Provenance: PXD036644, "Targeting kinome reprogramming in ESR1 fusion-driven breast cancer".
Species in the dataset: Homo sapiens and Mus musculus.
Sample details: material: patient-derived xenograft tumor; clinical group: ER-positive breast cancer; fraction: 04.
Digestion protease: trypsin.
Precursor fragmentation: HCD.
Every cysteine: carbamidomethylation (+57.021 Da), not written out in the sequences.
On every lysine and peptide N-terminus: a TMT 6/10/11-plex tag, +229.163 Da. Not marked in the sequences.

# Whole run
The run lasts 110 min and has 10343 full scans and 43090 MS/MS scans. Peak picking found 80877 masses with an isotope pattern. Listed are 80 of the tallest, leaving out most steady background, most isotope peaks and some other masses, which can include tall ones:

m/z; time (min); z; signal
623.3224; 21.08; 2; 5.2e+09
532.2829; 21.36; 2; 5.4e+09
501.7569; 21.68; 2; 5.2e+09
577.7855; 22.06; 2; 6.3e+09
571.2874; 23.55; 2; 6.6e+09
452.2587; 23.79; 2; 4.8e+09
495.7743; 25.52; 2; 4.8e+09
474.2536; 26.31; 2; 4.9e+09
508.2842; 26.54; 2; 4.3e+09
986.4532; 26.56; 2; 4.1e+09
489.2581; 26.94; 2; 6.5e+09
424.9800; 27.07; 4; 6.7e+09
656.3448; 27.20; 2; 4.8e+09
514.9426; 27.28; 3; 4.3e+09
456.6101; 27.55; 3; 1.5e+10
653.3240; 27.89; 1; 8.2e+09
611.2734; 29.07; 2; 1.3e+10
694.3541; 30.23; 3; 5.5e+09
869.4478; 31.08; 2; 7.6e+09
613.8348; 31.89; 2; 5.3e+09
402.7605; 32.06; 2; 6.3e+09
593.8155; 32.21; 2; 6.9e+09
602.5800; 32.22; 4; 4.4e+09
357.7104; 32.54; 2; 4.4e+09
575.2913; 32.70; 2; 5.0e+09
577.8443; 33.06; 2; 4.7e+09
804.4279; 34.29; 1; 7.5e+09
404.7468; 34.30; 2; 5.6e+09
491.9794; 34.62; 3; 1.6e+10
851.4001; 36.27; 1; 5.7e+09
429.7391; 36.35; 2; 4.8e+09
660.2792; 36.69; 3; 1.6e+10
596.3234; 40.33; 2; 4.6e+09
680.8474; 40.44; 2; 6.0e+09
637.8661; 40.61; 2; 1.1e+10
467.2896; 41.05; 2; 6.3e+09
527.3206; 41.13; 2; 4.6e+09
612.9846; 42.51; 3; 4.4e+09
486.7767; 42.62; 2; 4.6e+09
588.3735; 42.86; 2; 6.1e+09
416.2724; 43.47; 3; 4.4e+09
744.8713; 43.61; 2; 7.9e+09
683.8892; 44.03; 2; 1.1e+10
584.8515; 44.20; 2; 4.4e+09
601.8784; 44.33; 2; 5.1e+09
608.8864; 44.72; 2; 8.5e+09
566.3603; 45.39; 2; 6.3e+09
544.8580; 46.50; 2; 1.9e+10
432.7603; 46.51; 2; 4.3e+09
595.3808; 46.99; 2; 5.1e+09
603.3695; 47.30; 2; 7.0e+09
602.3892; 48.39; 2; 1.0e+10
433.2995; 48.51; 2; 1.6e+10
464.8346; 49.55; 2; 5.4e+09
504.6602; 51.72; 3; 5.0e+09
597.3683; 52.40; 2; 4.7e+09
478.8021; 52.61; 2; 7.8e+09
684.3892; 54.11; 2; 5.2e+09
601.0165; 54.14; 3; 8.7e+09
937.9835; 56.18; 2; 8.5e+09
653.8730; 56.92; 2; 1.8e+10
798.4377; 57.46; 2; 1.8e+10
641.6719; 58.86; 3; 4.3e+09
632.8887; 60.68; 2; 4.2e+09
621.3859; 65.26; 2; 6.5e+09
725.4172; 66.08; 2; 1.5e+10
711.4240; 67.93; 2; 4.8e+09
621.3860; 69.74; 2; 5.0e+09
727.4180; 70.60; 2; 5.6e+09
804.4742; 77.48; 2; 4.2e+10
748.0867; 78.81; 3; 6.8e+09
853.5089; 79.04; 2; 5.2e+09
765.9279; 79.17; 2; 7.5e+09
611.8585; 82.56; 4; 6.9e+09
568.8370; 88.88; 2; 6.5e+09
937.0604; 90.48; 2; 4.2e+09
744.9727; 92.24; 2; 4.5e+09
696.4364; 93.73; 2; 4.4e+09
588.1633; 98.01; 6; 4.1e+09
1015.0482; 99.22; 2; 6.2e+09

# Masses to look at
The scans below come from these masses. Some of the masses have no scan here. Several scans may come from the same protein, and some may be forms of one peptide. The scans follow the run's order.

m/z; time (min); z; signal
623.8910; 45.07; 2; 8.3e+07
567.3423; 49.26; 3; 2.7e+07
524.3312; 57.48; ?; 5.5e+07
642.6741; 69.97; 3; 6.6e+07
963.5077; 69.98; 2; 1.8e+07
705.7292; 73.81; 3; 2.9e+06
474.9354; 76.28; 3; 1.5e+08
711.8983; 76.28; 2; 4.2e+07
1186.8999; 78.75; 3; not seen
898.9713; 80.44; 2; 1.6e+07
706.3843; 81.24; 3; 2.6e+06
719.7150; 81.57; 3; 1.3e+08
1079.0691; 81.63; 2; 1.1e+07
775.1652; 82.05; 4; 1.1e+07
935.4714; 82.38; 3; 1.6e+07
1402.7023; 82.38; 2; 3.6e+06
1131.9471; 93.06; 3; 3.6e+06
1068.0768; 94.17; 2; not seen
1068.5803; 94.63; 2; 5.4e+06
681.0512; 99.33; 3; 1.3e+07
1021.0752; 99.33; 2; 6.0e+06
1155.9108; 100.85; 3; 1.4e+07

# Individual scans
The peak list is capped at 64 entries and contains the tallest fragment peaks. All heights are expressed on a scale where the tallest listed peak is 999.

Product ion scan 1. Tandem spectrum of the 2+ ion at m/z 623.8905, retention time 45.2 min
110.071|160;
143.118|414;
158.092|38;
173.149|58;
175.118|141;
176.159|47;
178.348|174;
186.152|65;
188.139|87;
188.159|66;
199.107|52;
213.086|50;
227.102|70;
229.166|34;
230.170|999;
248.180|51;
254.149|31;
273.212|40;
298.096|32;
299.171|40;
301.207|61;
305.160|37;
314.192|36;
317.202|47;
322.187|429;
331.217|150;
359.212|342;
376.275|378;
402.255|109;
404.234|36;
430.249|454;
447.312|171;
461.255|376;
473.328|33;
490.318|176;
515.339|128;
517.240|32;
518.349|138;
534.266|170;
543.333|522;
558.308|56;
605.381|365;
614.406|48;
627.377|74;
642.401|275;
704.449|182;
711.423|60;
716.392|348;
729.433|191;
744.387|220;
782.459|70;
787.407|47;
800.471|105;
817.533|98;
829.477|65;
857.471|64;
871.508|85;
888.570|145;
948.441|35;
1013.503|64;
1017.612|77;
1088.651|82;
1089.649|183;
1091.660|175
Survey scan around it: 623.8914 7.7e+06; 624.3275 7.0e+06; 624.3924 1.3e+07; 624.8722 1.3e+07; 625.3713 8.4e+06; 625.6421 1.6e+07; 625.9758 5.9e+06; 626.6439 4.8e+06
Leading candidate: EALVSAAK
Chance of being right: 99%
Source protein: Coiled-coil domain-containing protein 91 (CCDC91, Q7Z6B0, Homo sapiens)
Peak annotations: tag ion at 230.170; a1 at 331.217; b1 at 359.212; y1 at 376.275; a2 at 402.255; b2 at 430.249; y2 at 447.312; a3 at 515.339; y3 at 518.349; b3 at 543.333; y4 at 605.381; a4 at 614.406; b4 at 642.401; y5 at 704.449; b5-H2O at 711.423; b5 at 729.433; b6-H2O at 782.459; b6 at 800.471; y6 at 817.533; b7 at 871.508; y7 at 888.570

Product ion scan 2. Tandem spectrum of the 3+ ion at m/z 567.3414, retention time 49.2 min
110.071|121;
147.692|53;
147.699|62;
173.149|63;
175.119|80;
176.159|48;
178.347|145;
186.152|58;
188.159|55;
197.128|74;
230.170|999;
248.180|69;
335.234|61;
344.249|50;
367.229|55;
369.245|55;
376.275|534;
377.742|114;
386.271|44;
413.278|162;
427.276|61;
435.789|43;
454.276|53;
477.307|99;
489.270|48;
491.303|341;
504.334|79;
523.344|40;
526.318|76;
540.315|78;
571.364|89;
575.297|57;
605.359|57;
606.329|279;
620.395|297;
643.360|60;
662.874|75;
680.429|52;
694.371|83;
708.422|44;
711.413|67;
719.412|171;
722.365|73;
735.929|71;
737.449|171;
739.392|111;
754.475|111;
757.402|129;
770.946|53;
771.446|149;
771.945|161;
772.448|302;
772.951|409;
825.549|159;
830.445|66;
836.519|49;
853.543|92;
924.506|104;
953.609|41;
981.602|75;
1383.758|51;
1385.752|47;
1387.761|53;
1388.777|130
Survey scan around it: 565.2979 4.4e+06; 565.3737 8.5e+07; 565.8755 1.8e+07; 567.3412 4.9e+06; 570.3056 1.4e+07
Leading candidate: RPTLGVQLDDK
Chance of being right: 99%
Source protein: THO complex subunit 5 (THOC5, Q13769, Homo sapiens)
Peak annotations: tag ion at 230.170; y1 at 376.275; b5++ at 377.742; b1 at 386.271; b6++ at 427.276; y2 at 491.303; b9++ at 605.359; y3 at 606.329; b10++ at 662.874; b4-NH3 at 680.429; y4 at 719.412; b5-NH3 at 737.449; b5 at 754.475; a6 at 825.549; y5-NH3 at 830.445; b6-NH3 at 836.519; b6 at 853.543; a7 at 953.609; b7 at 981.602

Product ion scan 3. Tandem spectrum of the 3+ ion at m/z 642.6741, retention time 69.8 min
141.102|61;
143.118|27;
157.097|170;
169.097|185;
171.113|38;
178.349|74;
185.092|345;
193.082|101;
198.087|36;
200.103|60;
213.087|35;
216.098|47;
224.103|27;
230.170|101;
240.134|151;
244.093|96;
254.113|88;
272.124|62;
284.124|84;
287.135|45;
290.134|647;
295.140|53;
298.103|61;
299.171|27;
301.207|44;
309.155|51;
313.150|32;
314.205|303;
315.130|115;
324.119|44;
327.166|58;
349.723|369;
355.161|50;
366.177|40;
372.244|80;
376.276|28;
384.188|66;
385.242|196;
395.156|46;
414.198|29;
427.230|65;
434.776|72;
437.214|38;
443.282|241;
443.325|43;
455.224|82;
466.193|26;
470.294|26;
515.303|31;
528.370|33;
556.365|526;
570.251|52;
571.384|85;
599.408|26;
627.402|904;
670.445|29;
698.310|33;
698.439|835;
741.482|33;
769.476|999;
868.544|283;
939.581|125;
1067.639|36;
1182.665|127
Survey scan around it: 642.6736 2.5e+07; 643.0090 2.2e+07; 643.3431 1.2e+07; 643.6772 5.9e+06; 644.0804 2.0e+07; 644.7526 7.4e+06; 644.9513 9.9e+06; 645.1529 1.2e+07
Leading candidate: AAALAAAVAQDPAASGAPSS
Chance of being right: 99%
Source protein: Large ribosomal subunit protein mL64 (GADD45GIP1, Q8TAE8, Homo sapiens)
Peak annotations: internal PA-CO at 141.102; internal AV-CO at 143.118; internal PS-CO at 157.097; internal PA at 169.097; internal AV at 171.113; internal PS at 185.092; y2 at 193.082; internal ASG-H2O at 198.087; internal AQ at 200.103; internal DP at 213.087; internal ASG at 216.098; tag ion at 230.170; internal PAA at 240.134; internal QD at 244.093; y3-H2O at 272.124; internal DPA at 284.124; internal AASG at 287.135; y3 at 290.134; internal VAQ at 299.171; b1 at 301.207; internal SGAP at 313.150; internal AQD at 315.130; internal PAAS at 327.166; internal DPAA at 355.161; b2 at 372.244; internal PAASG at 384.188; internal VAQD at 414.198; b3 at 443.282; internal PAASGA at 455.224; a4 at 528.370; b4 at 556.365; a5 at 599.408; b5 at 627.402; a6 at 670.445; b6 at 698.439; a7 at 741.482; b7 at 769.476; b8 at 868.544; b9 at 939.581; b10 at 1067.639; b11 at 1182.665

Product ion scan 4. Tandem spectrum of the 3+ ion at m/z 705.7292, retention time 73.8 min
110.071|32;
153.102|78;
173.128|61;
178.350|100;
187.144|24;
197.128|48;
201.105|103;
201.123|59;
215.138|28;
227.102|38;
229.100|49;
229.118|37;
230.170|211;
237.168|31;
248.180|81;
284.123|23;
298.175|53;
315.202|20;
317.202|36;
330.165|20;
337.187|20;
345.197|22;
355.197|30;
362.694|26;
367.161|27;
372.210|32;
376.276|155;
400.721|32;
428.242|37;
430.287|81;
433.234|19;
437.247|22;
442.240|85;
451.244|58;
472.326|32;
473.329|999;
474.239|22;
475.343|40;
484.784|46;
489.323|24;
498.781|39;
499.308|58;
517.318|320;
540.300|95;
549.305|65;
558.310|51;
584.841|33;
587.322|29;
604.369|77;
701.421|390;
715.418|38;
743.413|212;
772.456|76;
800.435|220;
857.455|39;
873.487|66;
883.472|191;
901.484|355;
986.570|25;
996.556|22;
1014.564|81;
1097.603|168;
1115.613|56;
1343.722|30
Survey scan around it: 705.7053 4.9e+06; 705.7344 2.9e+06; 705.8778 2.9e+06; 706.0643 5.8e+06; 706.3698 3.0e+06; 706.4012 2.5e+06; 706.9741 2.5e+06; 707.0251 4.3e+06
Leading candidate: SLSPEGTLTVEAPMPK
Chance of being right: 99%
Source protein: Heat shock protein beta-1 (HSPB1, P04792, Homo sapiens)
Peak annotations: internal LS-CO at 173.128; internal TL-CO at 187.144; internal TL-H2O at 197.128; internal PM-CO at 201.105; internal LS at 201.123; internal TL at 215.138; internal PE at 227.102; internal PM at 229.100; internal VE at 229.118; tag ion at 230.170; y2++ at 237.168; internal PEG at 284.123; internal LSP at 298.175; b1 at 317.202; internal TVE at 330.165; y1 at 376.276; b2 at 430.287; y2 at 473.329; a3 at 489.323; b3-H2O at 499.308; b3 at 517.318; y3 at 604.369; y4 at 701.421; a5 at 715.418; b5 at 743.413; y5 at 772.456; b6 at 800.435; a7 at 873.487; b7-H2O at 883.472; b7 at 901.484; a8 at 986.570; b8-H2O at 996.556; b8 at 1014.564; b9-H2O at 1097.603; b9 at 1115.613; b11 at 1343.722

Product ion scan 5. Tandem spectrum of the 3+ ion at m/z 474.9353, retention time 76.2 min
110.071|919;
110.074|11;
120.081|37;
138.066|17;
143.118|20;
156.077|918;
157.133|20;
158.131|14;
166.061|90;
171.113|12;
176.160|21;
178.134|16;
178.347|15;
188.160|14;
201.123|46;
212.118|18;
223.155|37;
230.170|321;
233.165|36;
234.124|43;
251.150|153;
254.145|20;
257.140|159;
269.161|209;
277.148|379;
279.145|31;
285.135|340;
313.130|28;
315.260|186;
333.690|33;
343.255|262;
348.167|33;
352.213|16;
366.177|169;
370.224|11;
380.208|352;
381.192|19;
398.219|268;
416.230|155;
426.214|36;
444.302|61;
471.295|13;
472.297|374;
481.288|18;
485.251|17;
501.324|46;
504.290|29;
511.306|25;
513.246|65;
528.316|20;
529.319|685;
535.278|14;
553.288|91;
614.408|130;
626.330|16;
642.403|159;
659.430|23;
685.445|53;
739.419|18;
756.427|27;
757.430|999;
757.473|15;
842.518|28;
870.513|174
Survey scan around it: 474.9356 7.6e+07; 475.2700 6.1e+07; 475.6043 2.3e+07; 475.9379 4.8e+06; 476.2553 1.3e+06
Leading candidate: IEGLDIHFIH
Chance of being right: 99%
Source protein: Epoxide hydrolase 1 (EPHX1, P07099, Homo sapiens)
Peak annotations: immonium H at 110.071; immonium F at 120.081; y1-H2O at 138.066; internal GL-CO at 143.118; y1 at 156.077; internal GL at 171.113; tag ion at 230.170; y2-H2O at 251.150; internal HF-CO at 257.140; y2 at 269.161; y4++ at 277.148; internal HF at 285.135; a1 at 315.260; y5++ at 333.690; b1 at 343.255; internal DIH at 366.177; y3-H2O at 398.219; y3 at 416.230; a2 at 444.302; b2 at 472.297; a3 at 501.324; b7++ at 504.290; b3-H2O at 511.306; internal DIHF at 513.246; b3 at 529.319; y4-H2O at 535.278; y4 at 553.288; a4 at 614.408; b4 at 642.403; b5-H2O at 739.419; b5 at 757.430; a6 at 842.518; b6 at 870.513

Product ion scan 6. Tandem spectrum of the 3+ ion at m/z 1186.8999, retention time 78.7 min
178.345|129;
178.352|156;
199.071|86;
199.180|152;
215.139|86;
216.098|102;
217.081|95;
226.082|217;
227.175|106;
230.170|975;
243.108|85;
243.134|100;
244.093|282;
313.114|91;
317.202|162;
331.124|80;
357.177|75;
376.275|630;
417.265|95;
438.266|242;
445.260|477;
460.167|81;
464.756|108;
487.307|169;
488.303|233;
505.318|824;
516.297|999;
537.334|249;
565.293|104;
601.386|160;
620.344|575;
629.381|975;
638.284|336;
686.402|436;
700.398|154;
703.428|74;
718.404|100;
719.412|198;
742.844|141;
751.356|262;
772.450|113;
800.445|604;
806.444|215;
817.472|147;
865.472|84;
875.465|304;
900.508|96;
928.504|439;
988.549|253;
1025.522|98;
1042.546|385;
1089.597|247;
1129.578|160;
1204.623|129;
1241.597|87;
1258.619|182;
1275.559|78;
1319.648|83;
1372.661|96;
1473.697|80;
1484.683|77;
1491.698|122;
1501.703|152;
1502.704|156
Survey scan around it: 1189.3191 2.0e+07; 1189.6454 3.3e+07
Leading candidate: AHVYCEGNDVYDVMLNQTNLQFNNNK
Chance of being right: 90%
Source protein: Poly [ADP-ribose] polymerase 2 (PARP2, Q9UGN5, Homo sapiens)
Peak annotations: tag ion at 230.170; y1 at 376.275; b2 at 438.266; b3 at 537.334; b9++ at 638.284; b4 at 700.398; y4 at 718.404; y5 at 865.472; y7-NH3 at 1089.597; b9 at 1275.559

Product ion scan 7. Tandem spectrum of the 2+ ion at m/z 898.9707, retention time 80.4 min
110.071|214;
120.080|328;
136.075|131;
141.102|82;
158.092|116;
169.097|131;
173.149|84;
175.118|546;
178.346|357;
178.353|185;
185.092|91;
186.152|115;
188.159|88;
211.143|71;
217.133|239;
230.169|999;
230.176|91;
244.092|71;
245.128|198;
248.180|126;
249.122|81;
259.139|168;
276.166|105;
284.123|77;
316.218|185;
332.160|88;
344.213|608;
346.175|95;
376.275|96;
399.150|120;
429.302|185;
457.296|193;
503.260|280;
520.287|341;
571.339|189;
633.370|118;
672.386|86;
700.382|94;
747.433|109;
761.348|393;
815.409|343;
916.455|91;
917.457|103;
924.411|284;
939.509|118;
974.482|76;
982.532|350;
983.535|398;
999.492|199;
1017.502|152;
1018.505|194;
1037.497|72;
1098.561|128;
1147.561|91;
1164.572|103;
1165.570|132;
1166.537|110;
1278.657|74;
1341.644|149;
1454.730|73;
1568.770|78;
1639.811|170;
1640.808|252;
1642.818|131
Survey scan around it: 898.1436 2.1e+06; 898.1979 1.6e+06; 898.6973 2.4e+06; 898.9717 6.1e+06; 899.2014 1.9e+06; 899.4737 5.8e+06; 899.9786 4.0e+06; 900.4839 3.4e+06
Leading candidate: NLNEDTTFLPFTR
Chance of being right: 99%
Source protein: Thimet oligopeptidase (Thop1, Q8C1A5, Mus musculus)
Peak annotations: immonium F at 120.080; y1-NH3 at 158.092; y1 at 175.118; internal LP at 211.143; internal PF-CO at 217.133; tag ion at 230.169; internal NE at 244.092; internal PF at 245.128; internal TF at 249.122; y2-NH3 at 259.139; y2 at 276.166; a1 at 316.218; b1 at 344.213; internal PFT at 346.175; a2 at 429.302; b2 at 457.296; y4-NH3 at 503.260; y4 at 520.287; b3 at 571.339; y5 at 633.370; a4 at 672.386; b4 at 700.382; b5 at 815.409; b6 at 916.455; b6 iso1 at 917.457; y8 at 982.532; y8 iso1 at 983.535; b7-H2O at 999.492; b7 at 1017.502; b7 iso1 at 1018.505; b8 at 1164.572; b8 iso1 at 1165.570

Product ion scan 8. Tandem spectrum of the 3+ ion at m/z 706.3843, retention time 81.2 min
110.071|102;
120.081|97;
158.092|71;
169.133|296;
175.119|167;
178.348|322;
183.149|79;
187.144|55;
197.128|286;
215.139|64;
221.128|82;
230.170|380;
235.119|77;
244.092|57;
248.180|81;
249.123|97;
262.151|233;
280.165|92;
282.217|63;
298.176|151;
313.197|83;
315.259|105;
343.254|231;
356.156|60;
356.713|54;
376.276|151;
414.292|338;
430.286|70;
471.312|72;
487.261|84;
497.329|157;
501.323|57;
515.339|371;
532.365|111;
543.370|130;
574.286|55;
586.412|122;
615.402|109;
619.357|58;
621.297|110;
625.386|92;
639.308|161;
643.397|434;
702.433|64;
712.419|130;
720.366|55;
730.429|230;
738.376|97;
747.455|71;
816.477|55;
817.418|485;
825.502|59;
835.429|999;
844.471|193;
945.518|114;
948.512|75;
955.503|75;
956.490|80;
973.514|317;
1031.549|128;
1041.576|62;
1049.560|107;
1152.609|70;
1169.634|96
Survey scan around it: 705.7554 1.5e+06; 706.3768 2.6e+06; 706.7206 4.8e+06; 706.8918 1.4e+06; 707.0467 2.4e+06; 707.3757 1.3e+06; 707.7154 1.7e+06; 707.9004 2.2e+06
Leading candidate: unassigned

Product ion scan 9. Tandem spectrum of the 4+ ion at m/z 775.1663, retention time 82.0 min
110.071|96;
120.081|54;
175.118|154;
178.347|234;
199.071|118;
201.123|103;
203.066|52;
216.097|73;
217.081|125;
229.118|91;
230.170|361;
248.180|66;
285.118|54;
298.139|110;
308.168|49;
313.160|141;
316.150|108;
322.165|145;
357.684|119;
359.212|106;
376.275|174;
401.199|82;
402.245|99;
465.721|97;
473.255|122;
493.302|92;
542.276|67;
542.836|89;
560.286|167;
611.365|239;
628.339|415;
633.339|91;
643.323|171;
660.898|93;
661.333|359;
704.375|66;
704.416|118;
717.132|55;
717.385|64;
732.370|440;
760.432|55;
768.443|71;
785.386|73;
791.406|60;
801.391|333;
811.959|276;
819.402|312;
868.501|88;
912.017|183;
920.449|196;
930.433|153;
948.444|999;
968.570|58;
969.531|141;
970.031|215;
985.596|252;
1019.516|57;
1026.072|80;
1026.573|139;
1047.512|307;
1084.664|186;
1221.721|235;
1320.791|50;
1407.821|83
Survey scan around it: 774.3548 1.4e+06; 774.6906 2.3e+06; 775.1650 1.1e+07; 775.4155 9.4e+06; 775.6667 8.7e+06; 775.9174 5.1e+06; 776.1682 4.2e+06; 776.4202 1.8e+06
Leading candidate: ENSTASEVLDSLSQSVHVKPENLR
Chance of being right: 99%
Source protein: Ubiquitin carboxyl-terminal hydrolase 19 (USP19, O94966, Homo sapiens)
Peak annotations: immonium H at 110.071; y1 at 175.118; internal SE-H2O at 199.071; internal SL at 201.123; internal DS at 203.066; internal SQ at 216.097; internal SE at 217.081; internal EV at 229.118; tag ion at 230.170; internal SEV-H2O at 298.139; internal SEV at 316.150; b1 at 359.212; y3 at 402.245; b2 at 473.255; y6++ at 493.302; b3-H2O at 542.276; y7++ at 542.836; b3 at 560.286; y8++ at 611.365; y5 at 628.339; a4 at 633.339; b4-H2O at 643.323; y9++ at 660.898; b4 at 661.333; a5 at 704.375; y10++ at 704.416; b5 at 732.370; y11++ at 768.443; a6 at 791.406; b6-H2O at 801.391; y12++ at 811.959; b6 at 819.402; y13++ at 868.501; y14++ at 912.017; a7 at 920.449; b7-H2O at 930.433; b7 at 948.444; y6-NH3 at 968.570; y15++ at 969.531; y15++ iso1 at 970.031; y6 at 985.596; a8 at 1019.516; y16++ at 1026.072; y16++ iso1 at 1026.573; b8 at 1047.512; y7 at 1084.664; y8 at 1221.721; y9 at 1320.791; y10 at 1407.821

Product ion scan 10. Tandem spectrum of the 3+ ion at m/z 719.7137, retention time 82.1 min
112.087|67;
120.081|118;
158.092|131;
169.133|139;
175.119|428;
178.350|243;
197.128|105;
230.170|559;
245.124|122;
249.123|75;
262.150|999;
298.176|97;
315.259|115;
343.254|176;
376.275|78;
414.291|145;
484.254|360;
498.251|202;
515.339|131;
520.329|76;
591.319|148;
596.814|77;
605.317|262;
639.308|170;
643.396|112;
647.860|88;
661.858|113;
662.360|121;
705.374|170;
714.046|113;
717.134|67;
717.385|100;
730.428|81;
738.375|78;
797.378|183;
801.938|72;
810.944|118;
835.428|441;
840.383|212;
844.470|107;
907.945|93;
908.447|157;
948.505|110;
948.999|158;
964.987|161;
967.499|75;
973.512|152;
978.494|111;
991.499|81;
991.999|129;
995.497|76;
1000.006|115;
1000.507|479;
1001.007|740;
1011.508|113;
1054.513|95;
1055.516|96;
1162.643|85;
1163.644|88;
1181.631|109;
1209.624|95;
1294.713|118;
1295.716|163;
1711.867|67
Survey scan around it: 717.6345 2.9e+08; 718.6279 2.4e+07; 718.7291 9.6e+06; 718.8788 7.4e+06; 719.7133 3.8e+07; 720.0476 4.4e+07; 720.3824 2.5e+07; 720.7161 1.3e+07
Leading candidate: LATQSNEITIPVTFESR and a sodium ion in place of a proton (+21.982 Da), position not fixed by the fragments
Chance of being right: 90%
Source protein: Heat shock protein beta-1 (HSPB1, P04792, Homo sapiens)
Peak annotations: immonium R-NH3 at 112.087; immonium F at 120.081; y1-NH3 at 158.092; y1 at 175.119; tag ion at 230.170; y2-NH3 at 245.124; y2 at 262.150; internal PVT at 298.176; a1 at 315.259; b1 at 343.254; b2 at 414.291; b3 at 515.339; y5 at 639.308; b4 at 643.396; precursor-NH3+++ at 714.046; b5 at 730.428; y6 at 738.375; y7 at 835.428; b6 at 844.470; y16++ at 907.945; y16++ iso1 at 908.447; y8 at 948.505; a7 at 967.499; b7 at 995.497; y10 at 1162.643; y10 iso1 at 1163.644; a9 at 1181.631; b9 at 1209.624

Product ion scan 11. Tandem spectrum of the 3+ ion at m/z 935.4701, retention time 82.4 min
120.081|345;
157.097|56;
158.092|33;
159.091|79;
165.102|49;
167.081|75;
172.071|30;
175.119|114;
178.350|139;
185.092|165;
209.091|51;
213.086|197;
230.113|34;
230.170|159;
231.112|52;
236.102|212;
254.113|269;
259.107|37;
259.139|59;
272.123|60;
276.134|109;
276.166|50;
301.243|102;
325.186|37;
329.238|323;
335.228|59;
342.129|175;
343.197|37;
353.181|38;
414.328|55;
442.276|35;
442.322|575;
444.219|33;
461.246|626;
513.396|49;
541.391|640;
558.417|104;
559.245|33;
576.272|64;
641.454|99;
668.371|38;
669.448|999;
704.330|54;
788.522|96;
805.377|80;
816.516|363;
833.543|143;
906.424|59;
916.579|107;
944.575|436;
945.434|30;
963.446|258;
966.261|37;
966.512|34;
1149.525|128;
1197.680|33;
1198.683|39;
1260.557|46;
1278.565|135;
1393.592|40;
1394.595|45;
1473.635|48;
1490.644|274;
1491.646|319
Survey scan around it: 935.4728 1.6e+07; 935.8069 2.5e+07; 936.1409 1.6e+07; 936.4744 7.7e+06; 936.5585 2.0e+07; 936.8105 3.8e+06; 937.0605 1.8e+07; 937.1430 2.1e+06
Leading candidate: VIVQFQPSSVPDEWGTTQDGQTR
Chance of being right: 99%
Source protein: SEC23-interacting protein (SEC23IP, Q9Y6Y8, Homo sapiens)
Peak annotations: immonium F at 120.081; internal PS-CO at 157.097; y1-NH3 at 158.092; immonium W at 159.091; internal PS-H2O at 167.081; y1 at 175.119; internal PS at 185.092; internal PD at 213.086; internal TQ at 230.113; tag ion at 230.170; internal PSS-H2O at 254.113; y2-NH3 at 259.139; internal PSS at 272.123; internal QF at 276.134; y2 at 276.166; a1 at 301.243; b1 at 329.238; internal PDE at 342.129; a2 at 414.328; b2 at 442.322; y4-NH3 at 444.219; y4 at 461.246; a3 at 513.396; b3 at 541.391; y5-NH3 at 559.245; y5 at 576.272; a4 at 641.454; b4 at 669.448; y6 at 704.330; a5 at 788.522; y7 at 805.377; b5 at 816.516; y8 at 906.424; a6 at 916.579; b6 at 944.575; y9-H2O at 945.434; y9 at 963.446; y10 at 1149.525; b9-H2O at 1197.680; b9-H2O iso1 at 1198.683; y11-H2O at 1260.557; y11 at 1278.565; y12 at 1393.592; y12 iso1 at 1394.595; y13 at 1490.644; y13 iso1 at 1491.646

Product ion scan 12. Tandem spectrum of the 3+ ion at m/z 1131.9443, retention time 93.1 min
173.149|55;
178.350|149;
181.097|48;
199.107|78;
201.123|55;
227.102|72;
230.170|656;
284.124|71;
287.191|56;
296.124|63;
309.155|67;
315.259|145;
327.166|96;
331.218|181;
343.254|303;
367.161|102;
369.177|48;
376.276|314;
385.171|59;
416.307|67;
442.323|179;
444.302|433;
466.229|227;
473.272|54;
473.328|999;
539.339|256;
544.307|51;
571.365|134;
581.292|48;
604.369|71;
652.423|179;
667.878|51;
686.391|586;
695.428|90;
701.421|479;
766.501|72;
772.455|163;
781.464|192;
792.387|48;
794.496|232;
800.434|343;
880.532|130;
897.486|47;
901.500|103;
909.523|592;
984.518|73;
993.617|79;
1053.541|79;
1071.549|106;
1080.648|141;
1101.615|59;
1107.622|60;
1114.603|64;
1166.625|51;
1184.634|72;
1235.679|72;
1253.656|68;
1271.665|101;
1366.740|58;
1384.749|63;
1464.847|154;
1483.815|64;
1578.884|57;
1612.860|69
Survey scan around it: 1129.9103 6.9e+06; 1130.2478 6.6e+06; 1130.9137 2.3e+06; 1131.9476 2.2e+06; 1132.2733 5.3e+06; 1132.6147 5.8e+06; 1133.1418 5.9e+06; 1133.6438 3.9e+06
Compared with scan 4, the neutral mass is about 1278.65 Da heavier. Shared peaks include scan 4's y1, y2, y3, y4 and y5.
Leading candidate: TLPPGVDPTQVSSSLSPEGTLTVEAPMPK
Chance of being right: 99%
Source protein: Heat shock protein beta-1 (HSPB1, P04792, Homo sapiens)
Peak annotations: internal PT-H2O at 181.097; internal PT at 199.107; internal SL at 201.123; internal PE at 227.102; tag ion at 230.170; internal PEG at 284.124; internal PTQ-H2O at 309.155; internal PTQ at 327.166; b1 at 331.218; internal PGVD at 369.177; y1 at 376.276; internal PEGT at 385.171; a2 at 416.307; b2 at 444.302; internal PPGVD at 466.229; y2 at 473.328; y3 at 604.369; b5 at 695.428; y4 at 701.421; a6 at 766.501; y5 at 772.455; b6 at 794.496; y6 at 901.500; b7 at 909.523; y8 at 1101.615; b9 at 1107.622; b10 at 1235.679

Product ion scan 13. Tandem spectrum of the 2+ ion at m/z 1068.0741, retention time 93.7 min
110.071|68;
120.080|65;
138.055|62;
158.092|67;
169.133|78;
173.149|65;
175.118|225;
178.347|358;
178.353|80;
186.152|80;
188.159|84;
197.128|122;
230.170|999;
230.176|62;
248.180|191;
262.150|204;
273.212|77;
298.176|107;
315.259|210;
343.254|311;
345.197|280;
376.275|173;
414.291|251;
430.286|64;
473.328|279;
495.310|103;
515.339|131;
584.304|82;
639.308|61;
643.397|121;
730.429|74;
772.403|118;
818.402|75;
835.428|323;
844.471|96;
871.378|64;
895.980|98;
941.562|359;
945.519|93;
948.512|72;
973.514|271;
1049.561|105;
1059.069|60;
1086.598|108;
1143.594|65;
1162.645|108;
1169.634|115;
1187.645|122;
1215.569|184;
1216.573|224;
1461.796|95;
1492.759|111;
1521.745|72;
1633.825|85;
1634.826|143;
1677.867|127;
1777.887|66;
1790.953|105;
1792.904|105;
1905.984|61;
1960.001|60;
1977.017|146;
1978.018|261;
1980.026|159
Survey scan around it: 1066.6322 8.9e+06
Against scan 10, the neutral mass is about 21.99 Da lighter. Shared peaks include scan 10's b5, b6, y1, y2, y5, y7, y8 and y10. Shifted by that mass: scan 10's b7 to 973.514, b9 to 1187.645.
Leading candidate: LATQSNEITIPVTFESR
Chance of being right: 99%
Source protein: Heat shock protein beta-1 (HSPB1, P04792, Homo sapiens)
Peak annotations: immonium F at 120.080; y1-NH3 at 158.092; y1 at 175.118; tag ion at 230.170; y2 at 262.150; internal PVT at 298.176; a1 at 315.259; b1 at 343.254; b2 at 414.291; b3 at 515.339; y5 at 639.308; b4 at 643.397; b5 at 730.429; y7-NH3 at 818.402; y7 at 835.428; b6 at 844.471; a7 at 945.519; y8 at 948.512; b7 at 973.514; y9 at 1049.561; precursor-H2O++ at 1059.069; b8 at 1086.598; y10 at 1162.645; b9-H2O at 1169.634; b9 at 1187.645; y13 at 1492.759; y16 at 1792.904

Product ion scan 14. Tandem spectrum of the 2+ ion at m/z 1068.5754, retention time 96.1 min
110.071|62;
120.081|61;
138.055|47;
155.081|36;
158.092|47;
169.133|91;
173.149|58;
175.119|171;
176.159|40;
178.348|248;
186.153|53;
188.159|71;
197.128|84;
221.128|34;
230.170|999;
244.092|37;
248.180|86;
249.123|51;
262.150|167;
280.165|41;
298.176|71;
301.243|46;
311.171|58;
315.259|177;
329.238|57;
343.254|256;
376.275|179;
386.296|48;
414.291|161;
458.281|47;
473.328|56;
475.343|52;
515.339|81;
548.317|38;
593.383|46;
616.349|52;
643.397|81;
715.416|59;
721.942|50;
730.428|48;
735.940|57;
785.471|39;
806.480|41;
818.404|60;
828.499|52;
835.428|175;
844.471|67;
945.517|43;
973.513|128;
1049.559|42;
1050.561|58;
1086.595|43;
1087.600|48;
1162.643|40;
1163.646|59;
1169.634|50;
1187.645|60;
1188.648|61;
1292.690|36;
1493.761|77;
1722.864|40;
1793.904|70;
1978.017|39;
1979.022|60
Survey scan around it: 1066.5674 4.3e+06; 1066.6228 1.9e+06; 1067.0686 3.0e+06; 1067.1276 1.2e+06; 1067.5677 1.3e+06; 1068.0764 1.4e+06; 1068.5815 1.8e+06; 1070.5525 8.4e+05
Leading candidate: LATQSNEITIPVTFESR with an M+1 precursor
Chance of being right: 80%
Source protein: Heat shock protein beta-1 (HSPB1, P04792, Homo sapiens), if the peptide is right
Peak annotations: immonium F at 120.081; y1-NH3 at 158.092; y1 at 175.119; tag ion at 230.170; y2 at 262.150; internal PVT-H2O at 280.165; internal PVT at 298.176; a1 at 315.259; b1 at 343.254; a2 at 386.296; b2 at 414.291; b3 at 515.339; b4 at 643.397; b5 at 730.428; y7-NH3 at 818.404; y7 at 835.428; b6 at 844.471; a7 at 945.517; b7 at 973.513; y9 at 1049.559; y9 iso1 at 1050.561; b8 at 1086.595; b8 iso1 at 1087.600; y10 at 1162.643; y10 iso1 at 1163.646; b9-H2O at 1169.634; b9 at 1187.645; b9 iso1 at 1188.648

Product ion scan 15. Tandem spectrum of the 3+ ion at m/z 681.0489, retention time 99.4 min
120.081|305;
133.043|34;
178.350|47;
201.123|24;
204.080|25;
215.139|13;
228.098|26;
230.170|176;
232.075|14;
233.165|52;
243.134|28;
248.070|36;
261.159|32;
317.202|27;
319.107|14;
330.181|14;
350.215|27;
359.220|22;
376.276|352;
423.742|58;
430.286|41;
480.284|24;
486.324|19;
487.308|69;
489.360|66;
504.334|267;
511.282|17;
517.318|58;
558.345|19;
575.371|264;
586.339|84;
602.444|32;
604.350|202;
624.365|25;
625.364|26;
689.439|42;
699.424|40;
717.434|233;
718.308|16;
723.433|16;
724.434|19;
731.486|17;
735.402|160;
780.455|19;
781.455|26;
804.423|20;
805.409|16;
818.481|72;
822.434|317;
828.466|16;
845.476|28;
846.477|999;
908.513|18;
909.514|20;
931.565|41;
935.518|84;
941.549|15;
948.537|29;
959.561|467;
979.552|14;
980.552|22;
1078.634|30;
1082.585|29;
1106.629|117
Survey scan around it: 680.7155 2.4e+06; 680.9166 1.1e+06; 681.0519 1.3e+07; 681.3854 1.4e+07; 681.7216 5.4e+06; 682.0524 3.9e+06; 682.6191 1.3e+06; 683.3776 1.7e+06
Leading candidate: SLSSLELFLSCAQK
Chance of being right: 99%
Source protein: Coiled-coil domain-containing protein 91 (CCDC91, Q7Z6B0, Homo sapiens)
Peak annotations: immonium F at 120.081; immonium C(cam) at 133.043; internal LS at 201.123; internal CA-CO at 204.080; internal LE-CO at 215.139; tag ion at 230.170; internal CA at 232.075; internal LF-CO at 233.165; internal LE at 243.134; internal SC at 248.070; internal LF at 261.159; b1 at 317.202; internal SCA at 319.107; y1 at 376.276; b2 at 430.286; y2-H2O at 486.324; y2-NH3 at 487.308; y2 at 504.334; b3 at 517.318; y3-NH3 at 558.345; y3 at 575.371; b4-H2O at 586.339; b4 at 604.350; a5 at 689.439; b5-H2O at 699.424; b5 at 717.434; y4 at 735.402; y5-H2O at 804.423; y5-NH3 at 805.409; a6 at 818.481; y5 at 822.434; b6-H2O at 828.466; b6 at 846.477; a7 at 931.565; y6 at 935.518; b7-H2O at 941.549; b7 at 959.561; a8 at 1078.634; y7 at 1082.585; b8 at 1106.629

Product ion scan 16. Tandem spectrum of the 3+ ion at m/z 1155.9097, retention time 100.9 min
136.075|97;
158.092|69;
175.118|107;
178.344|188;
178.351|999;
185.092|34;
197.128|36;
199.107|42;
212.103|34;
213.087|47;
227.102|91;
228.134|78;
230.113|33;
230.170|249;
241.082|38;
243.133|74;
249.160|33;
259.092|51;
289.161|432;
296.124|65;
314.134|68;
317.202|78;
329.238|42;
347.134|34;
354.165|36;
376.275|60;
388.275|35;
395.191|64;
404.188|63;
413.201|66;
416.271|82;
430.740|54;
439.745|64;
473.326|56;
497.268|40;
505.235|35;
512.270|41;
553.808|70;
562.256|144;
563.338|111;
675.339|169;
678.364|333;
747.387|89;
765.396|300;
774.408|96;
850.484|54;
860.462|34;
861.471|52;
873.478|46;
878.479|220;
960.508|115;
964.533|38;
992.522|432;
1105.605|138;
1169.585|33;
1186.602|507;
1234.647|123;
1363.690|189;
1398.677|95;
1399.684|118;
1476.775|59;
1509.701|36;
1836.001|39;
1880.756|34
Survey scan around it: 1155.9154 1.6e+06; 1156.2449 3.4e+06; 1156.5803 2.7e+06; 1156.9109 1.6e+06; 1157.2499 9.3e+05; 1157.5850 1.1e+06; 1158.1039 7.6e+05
Leading candidate: SVFDSLNLEEIYNSVQPDPESVVLGTDGGR
Chance of being right: 99%
Source protein: SEC23-interacting protein (SEC23IP, Q9Y6Y8, Homo sapiens)
Peak annotations: immonium Y at 136.075; y1-NH3 at 158.092; y1 at 175.118; internal PD-CO at 185.092; internal PE-CO at 199.107; internal PD at 213.087; internal PE at 227.102; internal LN at 228.134; tag ion at 230.170; internal EE-H2O at 241.082; internal LE at 243.133; internal EE at 259.092; y3 at 289.161; internal PES-H2O at 296.124; internal PES at 314.134; b1 at 317.202; a2 at 388.275; y4 at 404.188; internal PESV at 413.201; b2 at 416.271; y5 at 505.235; internal PESVV at 512.270; y6 at 562.256; b3 at 563.338; y7 at 675.339; b4 at 678.364; b5-H2O at 747.387; b5 at 765.396; y8 at 774.408; a6 at 850.484; b6-H2O at 860.462; y9 at 873.478; b6 at 878.479; y10 at 960.508; a7 at 964.533; b7 at 992.522; b8 at 1105.605; y12-NH3 at 1169.585; y12 at 1186.602; b9 at 1234.647; b10 at 1363.690; y14 at 1398.677; y14 iso1 at 1399.684; b11 at 1476.775; y15-NH3 at 1509.701

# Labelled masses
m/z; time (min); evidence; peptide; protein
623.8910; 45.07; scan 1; EALVSAAK; CCDC91
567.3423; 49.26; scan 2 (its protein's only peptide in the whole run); RPTLGVQLDDK; THOC5 (rests on one peptide)
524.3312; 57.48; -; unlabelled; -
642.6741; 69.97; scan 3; AAALAAAVAQDPAASGAPSS; GADD45GIP1
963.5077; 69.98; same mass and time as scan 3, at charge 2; AAALAAAVAQDPAASGAPSS; GADD45GIP1
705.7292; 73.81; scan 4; SLSPEGTLTVEAPMPK; HSPB1
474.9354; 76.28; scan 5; IEGLDIHFIH; EPHX1
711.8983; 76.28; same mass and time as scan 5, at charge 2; IEGLDIHFIH; EPHX1
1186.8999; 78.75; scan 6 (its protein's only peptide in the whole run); AHVYCEGNDVYDVMLNQTNLQFNNNK; PARP2 (rests on one peptide)
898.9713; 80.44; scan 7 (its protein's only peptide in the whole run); NLNEDTTFLPFTR; Thop1 (rests on one peptide)
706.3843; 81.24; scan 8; unlabelled; -
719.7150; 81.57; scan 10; LATQSNEITIPVTFESR + a sodium ion in place of a proton (+21.982 Da) (site open); HSPB1
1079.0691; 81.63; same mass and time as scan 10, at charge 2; LATQSNEITIPVTFESR plus a sodium ion in place of a proton (+21.982 Da), site not determined; HSPB1
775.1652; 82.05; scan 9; ENSTASEVLDSLSQSVHVKPENLR; USP19
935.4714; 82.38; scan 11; VIVQFQPSSVPDEWGTTQDGQTR; SEC23IP
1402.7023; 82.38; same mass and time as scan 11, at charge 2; VIVQFQPSSVPDEWGTTQDGQTR; SEC23IP
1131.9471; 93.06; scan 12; TLPPGVDPTQVSSSLSPEGTLTVEAPMPK; HSPB1
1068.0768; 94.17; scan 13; LATQSNEITIPVTFESR; HSPB1
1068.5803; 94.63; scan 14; LATQSNEITIPVTFESR with an M+1 precursor (uncertain); HSPB1, if the peptide is right
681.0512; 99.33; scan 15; SLSSLELFLSCAQK; CCDC91
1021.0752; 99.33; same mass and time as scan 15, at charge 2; SLSSLELFLSCAQK; CCDC91
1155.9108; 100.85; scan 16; SVFDSLNLEEIYNSVQPDPESVVLGTDGGR; SEC23IP

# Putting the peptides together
- Scans 1 and 15: 2 peptides of Coiled-coil domain-containing protein 91 (CCDC91, Q7Z6B0, Homo sapiens). These scans cover residues 301-308 and 414-427 of its 441 residues.
- Scans 4, 10, 12 and 13: 3 peptides of Heat shock protein beta-1 (HSPB1, P04792, Homo sapiens). These scans cover residues 143-188 of its 205 residues. Scan 14 may belong here too.
- Scans 11 and 16: 2 peptides of SEC23-interacting protein (SEC23IP, Q9Y6Y8, Homo sapiens). These scans cover residues 289-318 and 398-420 of its 1000 residues.